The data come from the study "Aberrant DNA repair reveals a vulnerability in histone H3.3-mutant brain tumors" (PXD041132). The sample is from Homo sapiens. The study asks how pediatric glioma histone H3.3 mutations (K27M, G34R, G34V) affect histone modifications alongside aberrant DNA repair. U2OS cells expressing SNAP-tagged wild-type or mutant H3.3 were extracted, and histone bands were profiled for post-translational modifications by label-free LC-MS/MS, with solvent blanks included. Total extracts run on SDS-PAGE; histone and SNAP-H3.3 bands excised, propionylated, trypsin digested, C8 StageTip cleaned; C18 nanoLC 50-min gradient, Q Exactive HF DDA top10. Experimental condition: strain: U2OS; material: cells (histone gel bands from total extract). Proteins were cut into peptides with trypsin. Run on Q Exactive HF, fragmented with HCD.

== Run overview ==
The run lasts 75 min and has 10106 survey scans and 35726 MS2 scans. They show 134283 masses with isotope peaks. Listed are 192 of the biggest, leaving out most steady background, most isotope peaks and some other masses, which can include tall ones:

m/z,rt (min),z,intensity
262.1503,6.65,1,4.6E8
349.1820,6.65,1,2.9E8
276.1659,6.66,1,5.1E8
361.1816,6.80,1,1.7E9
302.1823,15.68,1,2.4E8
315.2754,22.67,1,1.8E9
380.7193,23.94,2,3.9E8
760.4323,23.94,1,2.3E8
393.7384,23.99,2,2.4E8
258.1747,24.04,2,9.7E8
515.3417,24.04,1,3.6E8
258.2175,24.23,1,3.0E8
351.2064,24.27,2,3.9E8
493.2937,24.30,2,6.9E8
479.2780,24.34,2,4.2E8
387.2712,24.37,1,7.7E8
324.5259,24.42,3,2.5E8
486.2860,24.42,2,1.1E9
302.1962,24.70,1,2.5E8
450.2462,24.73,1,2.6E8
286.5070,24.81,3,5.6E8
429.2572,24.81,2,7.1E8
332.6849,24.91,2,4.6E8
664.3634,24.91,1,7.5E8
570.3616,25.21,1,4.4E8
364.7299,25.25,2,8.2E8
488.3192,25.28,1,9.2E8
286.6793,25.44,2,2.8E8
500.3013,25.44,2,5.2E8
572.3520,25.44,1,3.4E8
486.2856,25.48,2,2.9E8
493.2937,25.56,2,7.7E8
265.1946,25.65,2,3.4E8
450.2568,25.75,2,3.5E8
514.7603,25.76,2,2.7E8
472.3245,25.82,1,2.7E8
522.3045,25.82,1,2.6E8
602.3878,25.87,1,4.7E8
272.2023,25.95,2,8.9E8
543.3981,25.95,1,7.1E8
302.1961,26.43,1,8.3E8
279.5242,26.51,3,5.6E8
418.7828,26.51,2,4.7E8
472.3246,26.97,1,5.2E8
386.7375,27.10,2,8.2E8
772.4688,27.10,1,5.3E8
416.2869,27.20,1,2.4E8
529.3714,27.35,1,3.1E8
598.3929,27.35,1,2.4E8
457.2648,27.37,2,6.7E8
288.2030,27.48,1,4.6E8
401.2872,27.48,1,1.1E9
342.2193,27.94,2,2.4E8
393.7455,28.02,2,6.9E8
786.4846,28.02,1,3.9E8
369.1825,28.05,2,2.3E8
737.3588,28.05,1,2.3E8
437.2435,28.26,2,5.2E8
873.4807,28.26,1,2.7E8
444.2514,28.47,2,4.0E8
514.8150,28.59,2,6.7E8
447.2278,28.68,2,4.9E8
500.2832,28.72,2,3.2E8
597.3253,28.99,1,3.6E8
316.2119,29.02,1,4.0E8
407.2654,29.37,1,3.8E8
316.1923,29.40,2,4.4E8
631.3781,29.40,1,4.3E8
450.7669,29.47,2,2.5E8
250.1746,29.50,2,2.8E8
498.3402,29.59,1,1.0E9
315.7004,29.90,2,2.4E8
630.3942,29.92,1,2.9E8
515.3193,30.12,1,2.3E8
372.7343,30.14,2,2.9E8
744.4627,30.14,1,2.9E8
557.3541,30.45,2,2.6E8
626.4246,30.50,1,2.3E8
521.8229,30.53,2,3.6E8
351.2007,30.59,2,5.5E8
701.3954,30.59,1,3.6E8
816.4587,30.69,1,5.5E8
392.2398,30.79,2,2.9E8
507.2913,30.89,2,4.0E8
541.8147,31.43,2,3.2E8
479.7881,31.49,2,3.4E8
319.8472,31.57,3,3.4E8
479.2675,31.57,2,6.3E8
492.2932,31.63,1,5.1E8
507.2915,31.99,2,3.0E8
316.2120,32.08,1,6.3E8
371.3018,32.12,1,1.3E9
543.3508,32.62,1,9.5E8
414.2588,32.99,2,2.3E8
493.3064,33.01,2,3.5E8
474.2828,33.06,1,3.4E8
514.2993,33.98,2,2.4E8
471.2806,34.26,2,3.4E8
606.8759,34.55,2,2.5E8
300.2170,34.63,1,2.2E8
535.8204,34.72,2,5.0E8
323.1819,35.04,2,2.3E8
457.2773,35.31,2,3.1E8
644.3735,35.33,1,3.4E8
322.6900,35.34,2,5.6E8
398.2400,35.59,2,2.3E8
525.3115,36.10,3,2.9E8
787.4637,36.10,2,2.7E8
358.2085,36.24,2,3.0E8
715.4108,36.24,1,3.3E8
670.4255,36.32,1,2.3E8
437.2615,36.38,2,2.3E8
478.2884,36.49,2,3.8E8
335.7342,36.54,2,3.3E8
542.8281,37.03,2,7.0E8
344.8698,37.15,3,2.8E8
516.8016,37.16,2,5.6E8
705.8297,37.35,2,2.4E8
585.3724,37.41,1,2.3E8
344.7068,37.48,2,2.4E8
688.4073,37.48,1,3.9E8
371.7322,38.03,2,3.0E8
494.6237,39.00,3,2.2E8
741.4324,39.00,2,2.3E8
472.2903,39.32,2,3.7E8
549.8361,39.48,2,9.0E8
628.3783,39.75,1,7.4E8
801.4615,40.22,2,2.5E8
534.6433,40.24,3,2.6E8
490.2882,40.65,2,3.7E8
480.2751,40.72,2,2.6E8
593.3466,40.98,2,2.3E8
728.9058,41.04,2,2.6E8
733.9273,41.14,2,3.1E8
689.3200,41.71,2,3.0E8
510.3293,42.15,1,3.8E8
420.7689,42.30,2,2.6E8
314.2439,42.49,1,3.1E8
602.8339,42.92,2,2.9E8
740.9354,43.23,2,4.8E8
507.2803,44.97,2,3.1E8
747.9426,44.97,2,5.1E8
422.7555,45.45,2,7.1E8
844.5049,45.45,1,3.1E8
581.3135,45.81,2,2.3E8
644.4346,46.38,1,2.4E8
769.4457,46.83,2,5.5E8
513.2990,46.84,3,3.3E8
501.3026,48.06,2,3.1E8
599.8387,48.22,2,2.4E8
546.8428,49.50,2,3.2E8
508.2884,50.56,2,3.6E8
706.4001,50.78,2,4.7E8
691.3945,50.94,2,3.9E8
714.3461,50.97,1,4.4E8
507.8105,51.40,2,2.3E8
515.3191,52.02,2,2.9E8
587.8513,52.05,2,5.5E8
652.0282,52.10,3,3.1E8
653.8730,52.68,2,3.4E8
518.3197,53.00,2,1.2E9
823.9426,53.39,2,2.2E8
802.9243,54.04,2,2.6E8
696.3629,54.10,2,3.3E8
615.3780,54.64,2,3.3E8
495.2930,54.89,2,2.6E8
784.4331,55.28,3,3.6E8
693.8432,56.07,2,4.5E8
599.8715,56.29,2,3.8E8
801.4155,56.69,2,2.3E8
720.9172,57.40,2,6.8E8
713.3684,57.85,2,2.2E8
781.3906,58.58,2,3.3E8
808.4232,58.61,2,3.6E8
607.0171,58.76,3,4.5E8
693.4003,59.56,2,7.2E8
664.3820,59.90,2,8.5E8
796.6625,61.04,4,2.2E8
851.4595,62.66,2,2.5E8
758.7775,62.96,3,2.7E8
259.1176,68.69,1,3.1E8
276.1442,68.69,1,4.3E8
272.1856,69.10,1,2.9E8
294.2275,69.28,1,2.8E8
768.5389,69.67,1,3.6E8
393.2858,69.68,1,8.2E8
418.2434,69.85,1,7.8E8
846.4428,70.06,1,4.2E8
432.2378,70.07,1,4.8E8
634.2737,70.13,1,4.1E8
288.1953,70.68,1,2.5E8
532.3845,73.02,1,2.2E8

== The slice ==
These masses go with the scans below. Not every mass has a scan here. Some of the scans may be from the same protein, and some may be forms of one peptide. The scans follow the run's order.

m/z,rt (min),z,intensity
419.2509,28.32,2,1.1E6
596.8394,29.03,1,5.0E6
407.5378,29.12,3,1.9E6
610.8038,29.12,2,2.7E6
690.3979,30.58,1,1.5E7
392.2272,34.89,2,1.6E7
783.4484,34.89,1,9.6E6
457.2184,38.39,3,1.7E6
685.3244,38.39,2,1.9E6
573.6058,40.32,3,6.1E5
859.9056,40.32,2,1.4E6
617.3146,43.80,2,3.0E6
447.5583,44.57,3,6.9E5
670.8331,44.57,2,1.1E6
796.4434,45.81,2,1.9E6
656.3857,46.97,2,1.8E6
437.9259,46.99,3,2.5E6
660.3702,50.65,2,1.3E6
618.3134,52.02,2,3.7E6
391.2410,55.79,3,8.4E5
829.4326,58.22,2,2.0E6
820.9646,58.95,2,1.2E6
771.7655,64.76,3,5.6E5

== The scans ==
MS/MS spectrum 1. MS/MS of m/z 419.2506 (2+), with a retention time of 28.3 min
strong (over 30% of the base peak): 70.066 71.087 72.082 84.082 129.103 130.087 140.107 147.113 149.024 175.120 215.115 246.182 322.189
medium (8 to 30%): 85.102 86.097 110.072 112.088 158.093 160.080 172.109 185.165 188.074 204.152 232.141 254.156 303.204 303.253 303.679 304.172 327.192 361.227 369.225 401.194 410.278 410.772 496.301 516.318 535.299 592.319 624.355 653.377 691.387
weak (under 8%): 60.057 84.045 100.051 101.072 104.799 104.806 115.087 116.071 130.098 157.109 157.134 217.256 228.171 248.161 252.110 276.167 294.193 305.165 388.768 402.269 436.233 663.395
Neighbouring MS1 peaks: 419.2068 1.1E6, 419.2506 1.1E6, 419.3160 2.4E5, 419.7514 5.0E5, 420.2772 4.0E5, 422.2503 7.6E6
Proposed peptides: {"K[+56.0262]HNVGVK": "80%", "[+56.0262]-KHNVGVK": "10%"}
Too few site-determining ions to place the modification firmly.
Annotation (first sequence): imm V = 72.08 | imm K-NH3 = 84.08 | imm H = 110.07 | y1-H2O = 129.10 | y1-NH3 = 130.09 | y1 = 147.11 | a1 = 157.13 | y2-H2O = 228.17 | y2 = 246.18 | a2 = 294.19 | y3 = 303.20 | b2-H2O = 304.17 | b2-NH3 = 305.17 | b2 = 322.19 | y6++ = 327.19 | y4 = 402.27 | b3 = 436.23 | y5 = 516.32 | b4 = 535.30 | b5 = 592.32 | y6 = 653.38 | a6 = 663.40 | b6 = 691.39

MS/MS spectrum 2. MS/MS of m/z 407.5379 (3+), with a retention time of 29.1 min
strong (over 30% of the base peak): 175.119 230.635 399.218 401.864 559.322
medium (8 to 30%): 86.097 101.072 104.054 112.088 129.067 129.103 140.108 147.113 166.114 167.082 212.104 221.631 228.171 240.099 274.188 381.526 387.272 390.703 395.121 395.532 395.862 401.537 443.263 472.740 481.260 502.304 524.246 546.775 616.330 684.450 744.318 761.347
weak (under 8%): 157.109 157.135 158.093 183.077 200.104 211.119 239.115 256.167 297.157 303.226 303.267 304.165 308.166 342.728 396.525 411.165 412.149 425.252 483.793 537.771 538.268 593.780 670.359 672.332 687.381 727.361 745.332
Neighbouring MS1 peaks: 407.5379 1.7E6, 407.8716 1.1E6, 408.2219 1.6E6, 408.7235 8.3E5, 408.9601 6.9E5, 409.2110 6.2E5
Proposed peptides: {"QMMVRDERR": "95%"}
Annotation: a1 = 101.07 | imm M = 104.05 | imm R-NH3 = 112.09 | y1-H2O = 157.11 | y1-NH3 = 158.09 | y2++ = 166.11 | y1 = 175.12 | y3-H2O++ = 221.63 | y3++ = 230.64 | parent-H2O+++ = 401.54 | parent-NH3+++ = 401.86 | y7-NH3++ = 472.74 | y7++ = 481.26 | y8-H2O++ = 537.77 | y8-NH3++ = 538.27 | y8++ = 546.78 | b6-NH3 = 744.32 | b6 = 761.35

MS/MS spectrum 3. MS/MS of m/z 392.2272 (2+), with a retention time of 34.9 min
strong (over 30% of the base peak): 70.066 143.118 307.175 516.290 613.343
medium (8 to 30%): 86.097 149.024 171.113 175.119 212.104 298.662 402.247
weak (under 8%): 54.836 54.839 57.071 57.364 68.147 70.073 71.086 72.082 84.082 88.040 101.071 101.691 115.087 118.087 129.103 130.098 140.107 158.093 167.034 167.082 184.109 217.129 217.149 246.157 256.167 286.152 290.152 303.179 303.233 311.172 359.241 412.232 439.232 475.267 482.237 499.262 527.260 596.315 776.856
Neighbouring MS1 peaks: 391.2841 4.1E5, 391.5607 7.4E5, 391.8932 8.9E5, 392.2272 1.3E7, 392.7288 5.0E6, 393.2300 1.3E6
Proposed peptides: {"GLPNVQR": "85%"}
Annotation: imm P = 70.07 | imm V = 72.08 | imm L/I = 86.10 | imm Q = 101.07 | a2 = 143.12 | y1-NH3 = 158.09 | b2 = 171.11 | y1 = 175.12 | int. PN-CO = 184.11 | int. PN = 212.10 | y2-NH3 = 286.15 | y5-NH3++ = 298.66 | y2 = 303.18 | y5++ = 307.18 | int. PNV = 311.17 | y3 = 402.25 | int. PNVQ = 439.23 | y4-NH3 = 499.26 | y4 = 516.29 | y5-NH3 = 596.32 | y5 = 613.34

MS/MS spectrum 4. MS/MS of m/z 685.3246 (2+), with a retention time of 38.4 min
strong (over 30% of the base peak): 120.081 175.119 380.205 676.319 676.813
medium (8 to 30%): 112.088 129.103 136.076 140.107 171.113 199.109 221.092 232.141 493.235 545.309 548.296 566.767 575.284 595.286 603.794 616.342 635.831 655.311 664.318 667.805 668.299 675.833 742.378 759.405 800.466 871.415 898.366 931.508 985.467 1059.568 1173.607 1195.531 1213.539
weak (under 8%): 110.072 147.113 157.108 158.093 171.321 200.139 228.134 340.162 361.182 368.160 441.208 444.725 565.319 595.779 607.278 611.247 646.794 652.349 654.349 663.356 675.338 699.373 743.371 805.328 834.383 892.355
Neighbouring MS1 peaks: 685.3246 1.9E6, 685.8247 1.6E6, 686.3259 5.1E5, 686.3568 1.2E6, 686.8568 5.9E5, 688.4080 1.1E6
Proposed peptides: {"YGFNEGHSFRR": "99%"}
Annotation: imm H = 110.07 | imm R-NH3 = 112.09 | imm F = 120.08 | imm Y = 136.08 | y1-H2O = 157.11 | y1-NH3 = 158.09 | y1 = 175.12 | b2 = 221.09 | a3 = 340.16 | b3 = 368.16 | y6++ = 380.21 | y7++ = 444.73 | y8-NH3++ = 493.24 | y4-NH3 = 548.30 | y4 = 565.32 | y9-NH3++ = 566.77 | y9++ = 575.28 | y10-NH3++ = 595.29 | y10++ = 603.79 | b5 = 611.25 | parent-H2O++ = 676.32 | parent-NH3++ = 676.81 | y6-NH3 = 742.38 | y6 = 759.41 | b7 = 805.33 | y7-NH3 = 871.42 | b8 = 892.36 | y8-NH3 = 985.47 | b10 = 1195.53

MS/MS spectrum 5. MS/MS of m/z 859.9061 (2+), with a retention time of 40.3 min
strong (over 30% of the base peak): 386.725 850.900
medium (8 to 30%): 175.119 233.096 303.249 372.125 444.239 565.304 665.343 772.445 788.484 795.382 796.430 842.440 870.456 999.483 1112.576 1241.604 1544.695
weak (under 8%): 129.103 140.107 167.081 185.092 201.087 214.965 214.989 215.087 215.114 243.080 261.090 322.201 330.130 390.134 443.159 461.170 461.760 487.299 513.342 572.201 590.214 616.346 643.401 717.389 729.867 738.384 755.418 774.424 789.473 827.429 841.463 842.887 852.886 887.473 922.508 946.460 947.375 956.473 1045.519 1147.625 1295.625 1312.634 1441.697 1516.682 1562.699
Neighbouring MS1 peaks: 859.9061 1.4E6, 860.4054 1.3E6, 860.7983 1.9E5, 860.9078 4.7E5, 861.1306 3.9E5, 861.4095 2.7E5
Proposed peptides: {"EMEAELEDERK[+56.0262]QR": "90%"}
Annotation: y1 = 175.12 | int. EA = 201.09 | a2 = 233.10 | b2-H2O = 243.08 | b2 = 261.09 | int. EAE = 330.13 | b3-H2O = 372.13 | b3 = 390.13 | b4-H2O = 443.16 | y6++ = 444.24 | b4 = 461.17 | y3 = 487.30 | y8++ = 565.30 | b5-H2O = 572.20 | b5 = 590.21 | y4 = 643.40 | y10++ = 665.34 | y11++ = 729.87 | y5-NH3 = 755.42 | y5 = 772.45 | y12++ = 795.38 | parent-H2O++ = 850.90 | y6 = 887.47 | b8 = 947.38 | y7-NH3 = 999.48 | y8-NH3 = 1112.58 | y9-NH3 = 1241.60 | y11-NH3 = 1441.70 | b12 = 1544.70

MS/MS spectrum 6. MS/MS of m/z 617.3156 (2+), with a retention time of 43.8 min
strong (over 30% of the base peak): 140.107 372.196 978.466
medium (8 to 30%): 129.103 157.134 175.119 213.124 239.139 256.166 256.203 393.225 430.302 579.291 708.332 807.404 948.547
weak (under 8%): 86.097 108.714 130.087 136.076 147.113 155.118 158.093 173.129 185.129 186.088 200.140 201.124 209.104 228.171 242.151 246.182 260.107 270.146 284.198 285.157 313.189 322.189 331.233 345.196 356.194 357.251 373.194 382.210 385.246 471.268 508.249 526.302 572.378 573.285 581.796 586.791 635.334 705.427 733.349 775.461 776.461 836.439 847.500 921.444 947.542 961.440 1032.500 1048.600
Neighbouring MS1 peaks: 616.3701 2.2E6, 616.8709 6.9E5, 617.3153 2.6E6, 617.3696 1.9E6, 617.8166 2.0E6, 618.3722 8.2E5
Proposed peptides: {"AK[+56.0262]GNVEADAFR": "90%"}
Annotation: y1-NH3 = 158.09 | y1 = 175.12 | a2 = 228.17 | b2-NH3 = 239.14 | b2 = 256.17 | b3 = 313.19 | y2 = 322.19 | int. K[+56.0262]GN = 356.19 | y3 = 393.23 | y4 = 508.25 | b5 = 526.30 | y10-NH3++ = 573.29 | y5 = 579.29 | y10++ = 581.80 | y6 = 708.33 | y7 = 807.40 | y8 = 921.44 | y9-NH3 = 961.44 | y9 = 978.47

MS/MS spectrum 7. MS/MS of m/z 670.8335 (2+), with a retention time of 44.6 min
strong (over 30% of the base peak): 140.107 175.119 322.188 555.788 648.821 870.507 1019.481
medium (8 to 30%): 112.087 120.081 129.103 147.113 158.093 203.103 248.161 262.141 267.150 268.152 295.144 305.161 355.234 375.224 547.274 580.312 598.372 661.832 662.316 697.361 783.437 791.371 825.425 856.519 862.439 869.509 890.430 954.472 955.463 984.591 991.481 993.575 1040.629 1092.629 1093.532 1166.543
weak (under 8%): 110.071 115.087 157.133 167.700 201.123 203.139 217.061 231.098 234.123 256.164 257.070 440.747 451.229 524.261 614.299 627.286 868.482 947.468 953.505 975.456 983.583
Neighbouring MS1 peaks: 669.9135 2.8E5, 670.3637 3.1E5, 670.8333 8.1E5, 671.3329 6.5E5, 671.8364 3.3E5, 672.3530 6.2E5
Proposed peptides: {"TEREQFVEFR": "99%"}
Annotation: imm R-NH3 = 112.09 | imm F = 120.08 | y1-NH3 = 158.09 | y1 = 175.12 | a2 = 203.10 | b2 = 231.10 | y2-NH3 = 305.16 | y2 = 322.19 | y3 = 451.23 | y8-NH3++ = 547.27 | y8++ = 555.79 | parent-H2O++ = 661.83 | parent-NH3++ = 662.32 | y5 = 697.36 | b6 = 791.37 | y6 = 825.43 | a7 = 862.44 | b7 = 890.43 | y7 = 954.47 | a8 = 991.48 | b8 = 1019.48 | y8-NH3 = 1093.53 | b9 = 1166.54

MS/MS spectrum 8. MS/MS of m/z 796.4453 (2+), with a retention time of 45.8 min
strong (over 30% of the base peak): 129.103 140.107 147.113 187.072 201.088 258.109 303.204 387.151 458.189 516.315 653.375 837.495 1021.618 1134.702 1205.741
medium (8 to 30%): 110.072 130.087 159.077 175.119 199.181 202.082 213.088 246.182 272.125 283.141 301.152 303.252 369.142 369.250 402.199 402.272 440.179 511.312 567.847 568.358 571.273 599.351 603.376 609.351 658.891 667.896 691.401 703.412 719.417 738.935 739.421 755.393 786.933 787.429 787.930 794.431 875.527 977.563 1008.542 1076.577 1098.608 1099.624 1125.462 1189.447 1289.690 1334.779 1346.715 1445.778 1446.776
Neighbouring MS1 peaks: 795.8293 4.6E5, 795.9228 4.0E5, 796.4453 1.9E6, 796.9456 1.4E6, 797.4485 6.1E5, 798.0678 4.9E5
Proposed peptides: {"DAAEAIK[+56.0262]K[+56.0262]HNVGVK": "90%"}
Annotation: imm H = 110.07 | y1-H2O = 129.10 | y1-NH3 = 130.09 | y1 = 147.11 | a2 = 159.08 | b2 = 187.07 | int. AE = 201.09 | y2 = 246.18 | b3 = 258.11 | int. AAE = 272.13 | y3 = 303.20 | b4-H2O = 369.14 | int. K[+56.0262]K[+56.0262] = 369.25 | b4 = 387.15 | y4 = 402.27 | b5-H2O = 440.18 | b5 = 458.19 | y8++ = 511.31 | y5 = 516.32 | b6 = 571.27 | y10++ = 603.38 | y6 = 653.38 | y11-H2O++ = 658.89 | y11++ = 667.90 | y12++ = 703.41 | y13++ = 738.94 | b7 = 755.39 | parent-NH3++ = 787.93 | y7 = 837.50 | y8 = 1021.62 | b9 = 1076.58 | y9 = 1134.70 | y10 = 1205.74 | b11 = 1289.69 | y11 = 1334.78 | b12 = 1346.72 | b13 = 1445.78 | b13 isotope = 1446.78

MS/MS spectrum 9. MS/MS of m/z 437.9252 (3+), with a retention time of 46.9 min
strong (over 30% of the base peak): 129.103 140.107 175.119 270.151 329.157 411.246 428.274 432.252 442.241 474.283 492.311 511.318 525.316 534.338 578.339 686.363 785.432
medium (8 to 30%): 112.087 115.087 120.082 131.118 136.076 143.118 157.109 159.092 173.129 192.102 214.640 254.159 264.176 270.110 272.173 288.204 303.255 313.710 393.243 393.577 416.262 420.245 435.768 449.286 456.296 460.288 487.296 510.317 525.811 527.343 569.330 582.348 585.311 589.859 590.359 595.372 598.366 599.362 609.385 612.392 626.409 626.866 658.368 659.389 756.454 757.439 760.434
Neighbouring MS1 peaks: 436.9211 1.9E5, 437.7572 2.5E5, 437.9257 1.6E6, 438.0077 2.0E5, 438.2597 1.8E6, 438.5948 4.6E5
Proposed peptides: {"RGDLPFVVPRR": "99%"}
Annotation: imm R-NH3 = 112.09 | imm F = 120.08 | y1-H2O = 157.11 | y1 = 175.12 | y3++ = 214.64 | int. PR = 254.16 | y4++ = 264.18 | b5++ = 270.15 | y5++ = 313.71 | b3 = 329.16 | y3-NH3 = 411.25 | y3 = 428.27 | parent-NH3+++ = 432.25 | y7++ = 435.77 | b4 = 442.24 | y8++ = 492.31 | y4-NH3 = 510.32 | y4 = 527.34 | b10++ = 569.33 | y10++ = 578.34 | y5-NH3 = 609.39 | y5 = 626.41 | a6 = 658.37 | b6 = 686.36 | y6-NH3 = 756.45 | a7 = 757.44 | b7 = 785.43

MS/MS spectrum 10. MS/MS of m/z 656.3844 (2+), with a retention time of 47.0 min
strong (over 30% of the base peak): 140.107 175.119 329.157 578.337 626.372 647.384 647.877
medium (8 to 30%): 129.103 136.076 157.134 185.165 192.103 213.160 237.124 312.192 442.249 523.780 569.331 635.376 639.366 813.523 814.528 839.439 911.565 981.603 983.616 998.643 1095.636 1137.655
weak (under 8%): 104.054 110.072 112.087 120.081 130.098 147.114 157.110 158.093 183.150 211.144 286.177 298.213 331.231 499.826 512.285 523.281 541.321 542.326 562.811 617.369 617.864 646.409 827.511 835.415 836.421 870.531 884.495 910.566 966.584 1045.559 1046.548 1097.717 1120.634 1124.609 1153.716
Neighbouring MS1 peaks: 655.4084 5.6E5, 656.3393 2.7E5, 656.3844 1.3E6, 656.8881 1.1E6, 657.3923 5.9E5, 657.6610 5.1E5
The same neutral mass as scan 9, at another charge and at about the same time. Shared peaks include that scan's b3, b10++, y1 and y10++.
Proposed peptides: {"RGDLPFVVPRR": "95%"}
Annotation: imm R-NH3 = 112.09 | imm F = 120.08 | y1-H2O = 157.11 | y1-NH3 = 158.09 | y1 = 175.12 | int. LP-CO = 183.15 | int. LP = 211.14 | b3 = 329.16 | b10++ = 569.33 | y10++ = 578.34 | parent-H2O++ = 647.38 | parent-NH3++ = 647.88 | y7 = 870.53 | b8 = 884.50 | y8-NH3 = 966.58 | y8 = 983.62 | b10-NH3 = 1120.63 | b10 = 1137.66

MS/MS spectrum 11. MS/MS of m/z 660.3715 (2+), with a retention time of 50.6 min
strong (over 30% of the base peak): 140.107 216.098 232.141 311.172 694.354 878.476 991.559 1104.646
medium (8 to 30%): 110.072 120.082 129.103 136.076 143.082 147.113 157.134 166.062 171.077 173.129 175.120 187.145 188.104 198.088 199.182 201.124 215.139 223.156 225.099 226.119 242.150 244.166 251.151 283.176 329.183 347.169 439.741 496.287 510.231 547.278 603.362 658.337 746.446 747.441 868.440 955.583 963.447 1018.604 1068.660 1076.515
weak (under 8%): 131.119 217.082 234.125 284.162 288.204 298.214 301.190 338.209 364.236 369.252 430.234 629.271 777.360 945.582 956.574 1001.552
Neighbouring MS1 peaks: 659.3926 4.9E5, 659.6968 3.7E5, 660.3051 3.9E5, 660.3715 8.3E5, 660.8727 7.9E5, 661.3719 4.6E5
Proposed peptides: {"NTILK[+56.0262]K[+56.0262]YDGR": "90%"}
Annotation: imm Y = 136.08 | y1 = 175.12 | int. TI-CO = 187.15 | a2 = 188.10 | b2-H2O = 198.09 | int. TI = 215.14 | b2 = 216.10 | y2 = 232.14 | int. LK[+56.0262] = 298.21 | a3 = 301.19 | b3-H2O = 311.17 | b3 = 329.18 | y3 = 347.17 | int. K[+56.0262]K[+56.0262] = 369.25 | y6++ = 439.74 | y7++ = 496.29 | y4 = 510.23 | y5 = 694.35 | y6 = 878.48 | y7 = 991.56 | y8 = 1104.65

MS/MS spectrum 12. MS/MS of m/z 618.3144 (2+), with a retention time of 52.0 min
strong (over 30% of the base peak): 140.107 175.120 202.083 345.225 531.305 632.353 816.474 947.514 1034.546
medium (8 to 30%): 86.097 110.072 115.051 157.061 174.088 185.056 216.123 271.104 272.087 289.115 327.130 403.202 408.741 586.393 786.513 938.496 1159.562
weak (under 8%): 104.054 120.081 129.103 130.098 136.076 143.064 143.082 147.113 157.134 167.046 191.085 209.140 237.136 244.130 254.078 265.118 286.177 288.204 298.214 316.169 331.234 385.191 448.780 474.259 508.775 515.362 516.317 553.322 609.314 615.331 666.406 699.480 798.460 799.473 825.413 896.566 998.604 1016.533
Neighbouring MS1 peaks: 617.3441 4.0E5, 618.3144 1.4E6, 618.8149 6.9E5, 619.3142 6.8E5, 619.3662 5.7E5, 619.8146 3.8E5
Proposed peptides: {"SNSMK[+56.0262]TWGLR": "90%"}
Annotation: imm L/I = 86.10 | imm M = 104.05 | a2 = 174.09 | y1 = 175.12 | b2-NH3 = 185.06 | b2 = 202.08 | b3-H2O = 271.10 | b3-NH3 = 272.09 | int. K[+56.0262]T = 286.18 | y2 = 288.20 | b3 = 289.12 | int. MK[+56.0262] = 316.17 | y3 = 345.23 | int. SMK[+56.0262]-H2O = 385.19 | int. SMK[+56.0262] = 403.20 | y6++ = 408.74 | y7++ = 474.26 | y8-H2O++ = 508.78 | y4 = 531.31 | parent-H2O++ = 609.31 | y5-NH3 = 615.33 | y5 = 632.35 | y6-H2O = 798.46 | y6 = 816.47 | y7 = 947.51 | y8-H2O = 1016.53 | y8 = 1034.55

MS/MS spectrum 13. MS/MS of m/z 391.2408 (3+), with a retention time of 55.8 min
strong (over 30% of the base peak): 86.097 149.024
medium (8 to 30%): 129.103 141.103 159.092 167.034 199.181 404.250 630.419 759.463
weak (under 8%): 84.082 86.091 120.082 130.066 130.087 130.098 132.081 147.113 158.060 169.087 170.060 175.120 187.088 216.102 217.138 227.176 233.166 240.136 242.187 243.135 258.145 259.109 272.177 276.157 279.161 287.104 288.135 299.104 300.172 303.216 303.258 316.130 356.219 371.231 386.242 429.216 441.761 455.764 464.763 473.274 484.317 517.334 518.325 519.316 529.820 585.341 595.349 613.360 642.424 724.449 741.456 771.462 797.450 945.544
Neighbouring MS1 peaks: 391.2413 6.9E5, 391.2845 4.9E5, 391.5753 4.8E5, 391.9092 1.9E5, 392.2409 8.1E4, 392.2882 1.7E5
Proposed peptides: {"IIWELIKEK": "99%"}
Annotation: imm K-NH3 = 84.08 | imm L/I = 86.10 | y1-H2O = 129.10 | y2-NH3++ = 130.07 | y1-NH3 = 130.09 | y1 = 147.11 | imm W = 159.09 | a2 = 199.18 | b2 = 227.18 | int. IK = 242.19 | int. EL = 243.14 | y2-H2O = 258.15 | int. IW-CO = 272.18 | y2 = 276.16 | int. WE-CO = 288.14 | int. IW = 300.17 | int. WE = 316.13 | int. ELI = 356.22 | y6-H2O++ = 371.23 | y3-H2O = 386.24 | y3 = 404.25 | int. IWE = 429.22 | y7-NH3++ = 464.76 | y7++ = 473.27 | int. ELIK = 484.32 | y4 = 517.33 | y8++ = 529.82 | y5 = 630.42 | y6-H2O = 741.46 | y6 = 759.46 | y7 = 945.54

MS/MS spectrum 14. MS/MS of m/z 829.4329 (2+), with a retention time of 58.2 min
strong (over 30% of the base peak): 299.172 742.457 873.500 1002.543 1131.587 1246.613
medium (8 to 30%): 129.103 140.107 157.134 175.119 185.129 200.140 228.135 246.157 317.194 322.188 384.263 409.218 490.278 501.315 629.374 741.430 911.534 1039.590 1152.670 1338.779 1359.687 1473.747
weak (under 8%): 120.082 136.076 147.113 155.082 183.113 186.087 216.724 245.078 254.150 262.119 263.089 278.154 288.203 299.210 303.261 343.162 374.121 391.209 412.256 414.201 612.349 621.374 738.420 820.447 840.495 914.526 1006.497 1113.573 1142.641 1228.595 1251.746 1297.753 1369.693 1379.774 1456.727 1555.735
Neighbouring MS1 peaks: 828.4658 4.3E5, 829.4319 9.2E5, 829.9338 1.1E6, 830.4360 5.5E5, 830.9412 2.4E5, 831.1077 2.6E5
Proposed peptides: {"LANIDEEMLQK[+56.0262]AAR": "90%"}
Annotation: a2 = 157.13 | y1 = 175.12 | b2 = 185.13 | int. AN = 186.09 | int. NI-CO = 200.14 | int. NI = 228.14 | int. DE = 245.08 | y2 = 246.16 | b3 = 299.17 | y3 = 317.19 | int. NID = 343.16 | int. DEE = 374.12 | a4 = 384.26 | b4 = 412.26 | int. ANID = 414.20 | y4 = 501.32 | y5-NH3 = 612.35 | y5 = 629.37 | y6 = 742.46 | y7 = 873.50 | y8 = 1002.54 | y9-H2O = 1113.57 | y9 = 1131.59 | y10-H2O = 1228.60 | y10 = 1246.61 | y11 = 1359.69 | y12-NH3 = 1456.73 | y12 = 1473.75

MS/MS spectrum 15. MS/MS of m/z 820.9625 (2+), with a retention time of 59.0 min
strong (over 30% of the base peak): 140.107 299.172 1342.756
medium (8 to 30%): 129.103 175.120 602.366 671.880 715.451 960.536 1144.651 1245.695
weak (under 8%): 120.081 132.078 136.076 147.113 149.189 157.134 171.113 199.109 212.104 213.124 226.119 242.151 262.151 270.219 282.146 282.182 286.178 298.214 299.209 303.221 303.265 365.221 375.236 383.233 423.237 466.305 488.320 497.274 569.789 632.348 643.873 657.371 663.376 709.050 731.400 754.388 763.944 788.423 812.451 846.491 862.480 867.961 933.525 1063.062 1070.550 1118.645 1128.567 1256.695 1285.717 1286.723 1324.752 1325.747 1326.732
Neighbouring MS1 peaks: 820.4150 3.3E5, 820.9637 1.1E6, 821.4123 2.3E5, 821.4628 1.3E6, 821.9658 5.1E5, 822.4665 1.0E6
Proposed peptides: {"NK[+56.0262]PTK[+56.0262]NMINIISR": "90%"}
Annotation: int. PT-CO = 171.11 | y1 = 175.12 | int. PT = 199.11 | y2 = 262.15 | b2-NH3 = 282.15 | int. K[+56.0262]P = 282.18 | int. TK[+56.0262] = 286.18 | b2 = 299.17 | int. K[+56.0262]PT-H2O = 365.22 | y3 = 375.24 | int. K[+56.0262]PT = 383.23 | y4 = 488.32 | b4 = 497.27 | y5 = 602.37 | b5-H2O = 663.38 | y11++ = 671.88 | y6 = 715.45 | y12++ = 763.94 | parent-NH3++ = 812.45 | y7 = 846.49 | y8 = 960.54 | y9 = 1144.65 | y10 = 1245.70 | y11-H2O = 1324.75 | y11-NH3 = 1325.75 | y11 = 1342.76

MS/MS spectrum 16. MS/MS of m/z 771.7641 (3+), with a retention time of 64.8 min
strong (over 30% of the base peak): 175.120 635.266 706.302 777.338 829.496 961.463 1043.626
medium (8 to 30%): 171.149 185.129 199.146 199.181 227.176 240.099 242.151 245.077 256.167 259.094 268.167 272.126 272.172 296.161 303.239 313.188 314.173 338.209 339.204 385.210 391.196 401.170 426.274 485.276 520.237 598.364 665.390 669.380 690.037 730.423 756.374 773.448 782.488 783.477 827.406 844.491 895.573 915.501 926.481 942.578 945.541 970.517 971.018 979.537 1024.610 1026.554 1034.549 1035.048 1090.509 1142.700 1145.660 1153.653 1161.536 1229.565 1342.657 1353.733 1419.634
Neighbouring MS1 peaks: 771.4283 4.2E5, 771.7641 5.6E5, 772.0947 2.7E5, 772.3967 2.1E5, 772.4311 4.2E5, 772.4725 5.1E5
Proposed peptides: {"LLQQEEEIK[+56.0262]SLTAEIDRLK selected as M+1": "40%"}
Annotation: a2 = 199.18 | b2 = 227.18 | b3-NH3 = 338.21 | y11++ = 665.39 | y6 = 773.45 | y7 = 844.49 | y15++ = 915.50 | y8 = 945.54 | y16-H2O++ = 970.52 | y16-NH3++ = 971.02 | y16++ = 979.54 | y17-H2O++ = 1034.55 | y17-NH3++ = 1035.05 | y10 = 1145.66

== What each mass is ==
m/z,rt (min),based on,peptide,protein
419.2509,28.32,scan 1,K[+56.0262]HNVGVK (site uncertain),IDH1
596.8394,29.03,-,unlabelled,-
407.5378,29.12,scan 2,QMMVRDERR,CALU
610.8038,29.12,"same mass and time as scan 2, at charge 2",QMMVRDERR,CALU
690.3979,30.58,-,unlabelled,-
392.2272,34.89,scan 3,GLPNVQR,IDH1
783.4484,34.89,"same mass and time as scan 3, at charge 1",GLPNVQR,IDH1
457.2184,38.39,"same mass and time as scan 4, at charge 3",YGFNEGHSFRR,MRPL15
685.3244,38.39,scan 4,YGFNEGHSFRR,MRPL15
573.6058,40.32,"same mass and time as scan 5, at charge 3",EMEAELEDERK[+56.0262]QR,MYH9
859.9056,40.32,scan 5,EMEAELEDERK[+56.0262]QR,MYH9
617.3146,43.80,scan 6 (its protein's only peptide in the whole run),AK[+56.0262]GNVEADAFR,FBXO22 (rests on one peptide)
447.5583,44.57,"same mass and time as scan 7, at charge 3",TEREQFVEFR,CALU
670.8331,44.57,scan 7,TEREQFVEFR,CALU
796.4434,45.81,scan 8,DAAEAIK[+56.0262]K[+56.0262]HNVGVK,IDH1
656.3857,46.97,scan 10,RGDLPFVVPRR,MYH9
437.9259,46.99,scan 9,RGDLPFVVPRR,MYH9
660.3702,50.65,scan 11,NTILK[+56.0262]K[+56.0262]YDGR,IDH1
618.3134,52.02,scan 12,SNSMK[+56.0262]TWGLR,TMEM43
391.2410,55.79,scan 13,IIWELIKEK,IDH1
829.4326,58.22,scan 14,LANIDEEMLQK[+56.0262]AAR,RARS1
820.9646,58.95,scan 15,NK[+56.0262]PTK[+56.0262]NMINIISR,RARS1
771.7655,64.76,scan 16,LLQQEEEIK[+56.0262]SLTAEIDRLK selected as M+1 (only a guess),"RARS1, if the peptide is right"

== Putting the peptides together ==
- Scans 1, 3, 8, 11 and 13: 5 peptides of Isocitrate dehydrogenase [NADP] cytoplasmic (IDH1, O75874). These scans cover residues 21-29, 59-72, 213-222 and 382-388 of its 414 residues.
- Scans 2 and 7: 2 peptides of Calumenin (CALU, O43852). These scans cover residues 151-159 and 232-241 of its 315 residues.
- Scans 5, 9 and 10: 2 peptides of Myosin-9 (MYH9, P35579). These scans cover residues 1593-1605 and 1923-1933 of its 1960 residues.
- Scans 14 and 15: 2 peptides of Arginine--tRNA ligase, cytoplasmic (RARS1, P54136). These scans cover residues 67-79 and 547-560 of its 660 residues. Scan 16 may belong here too.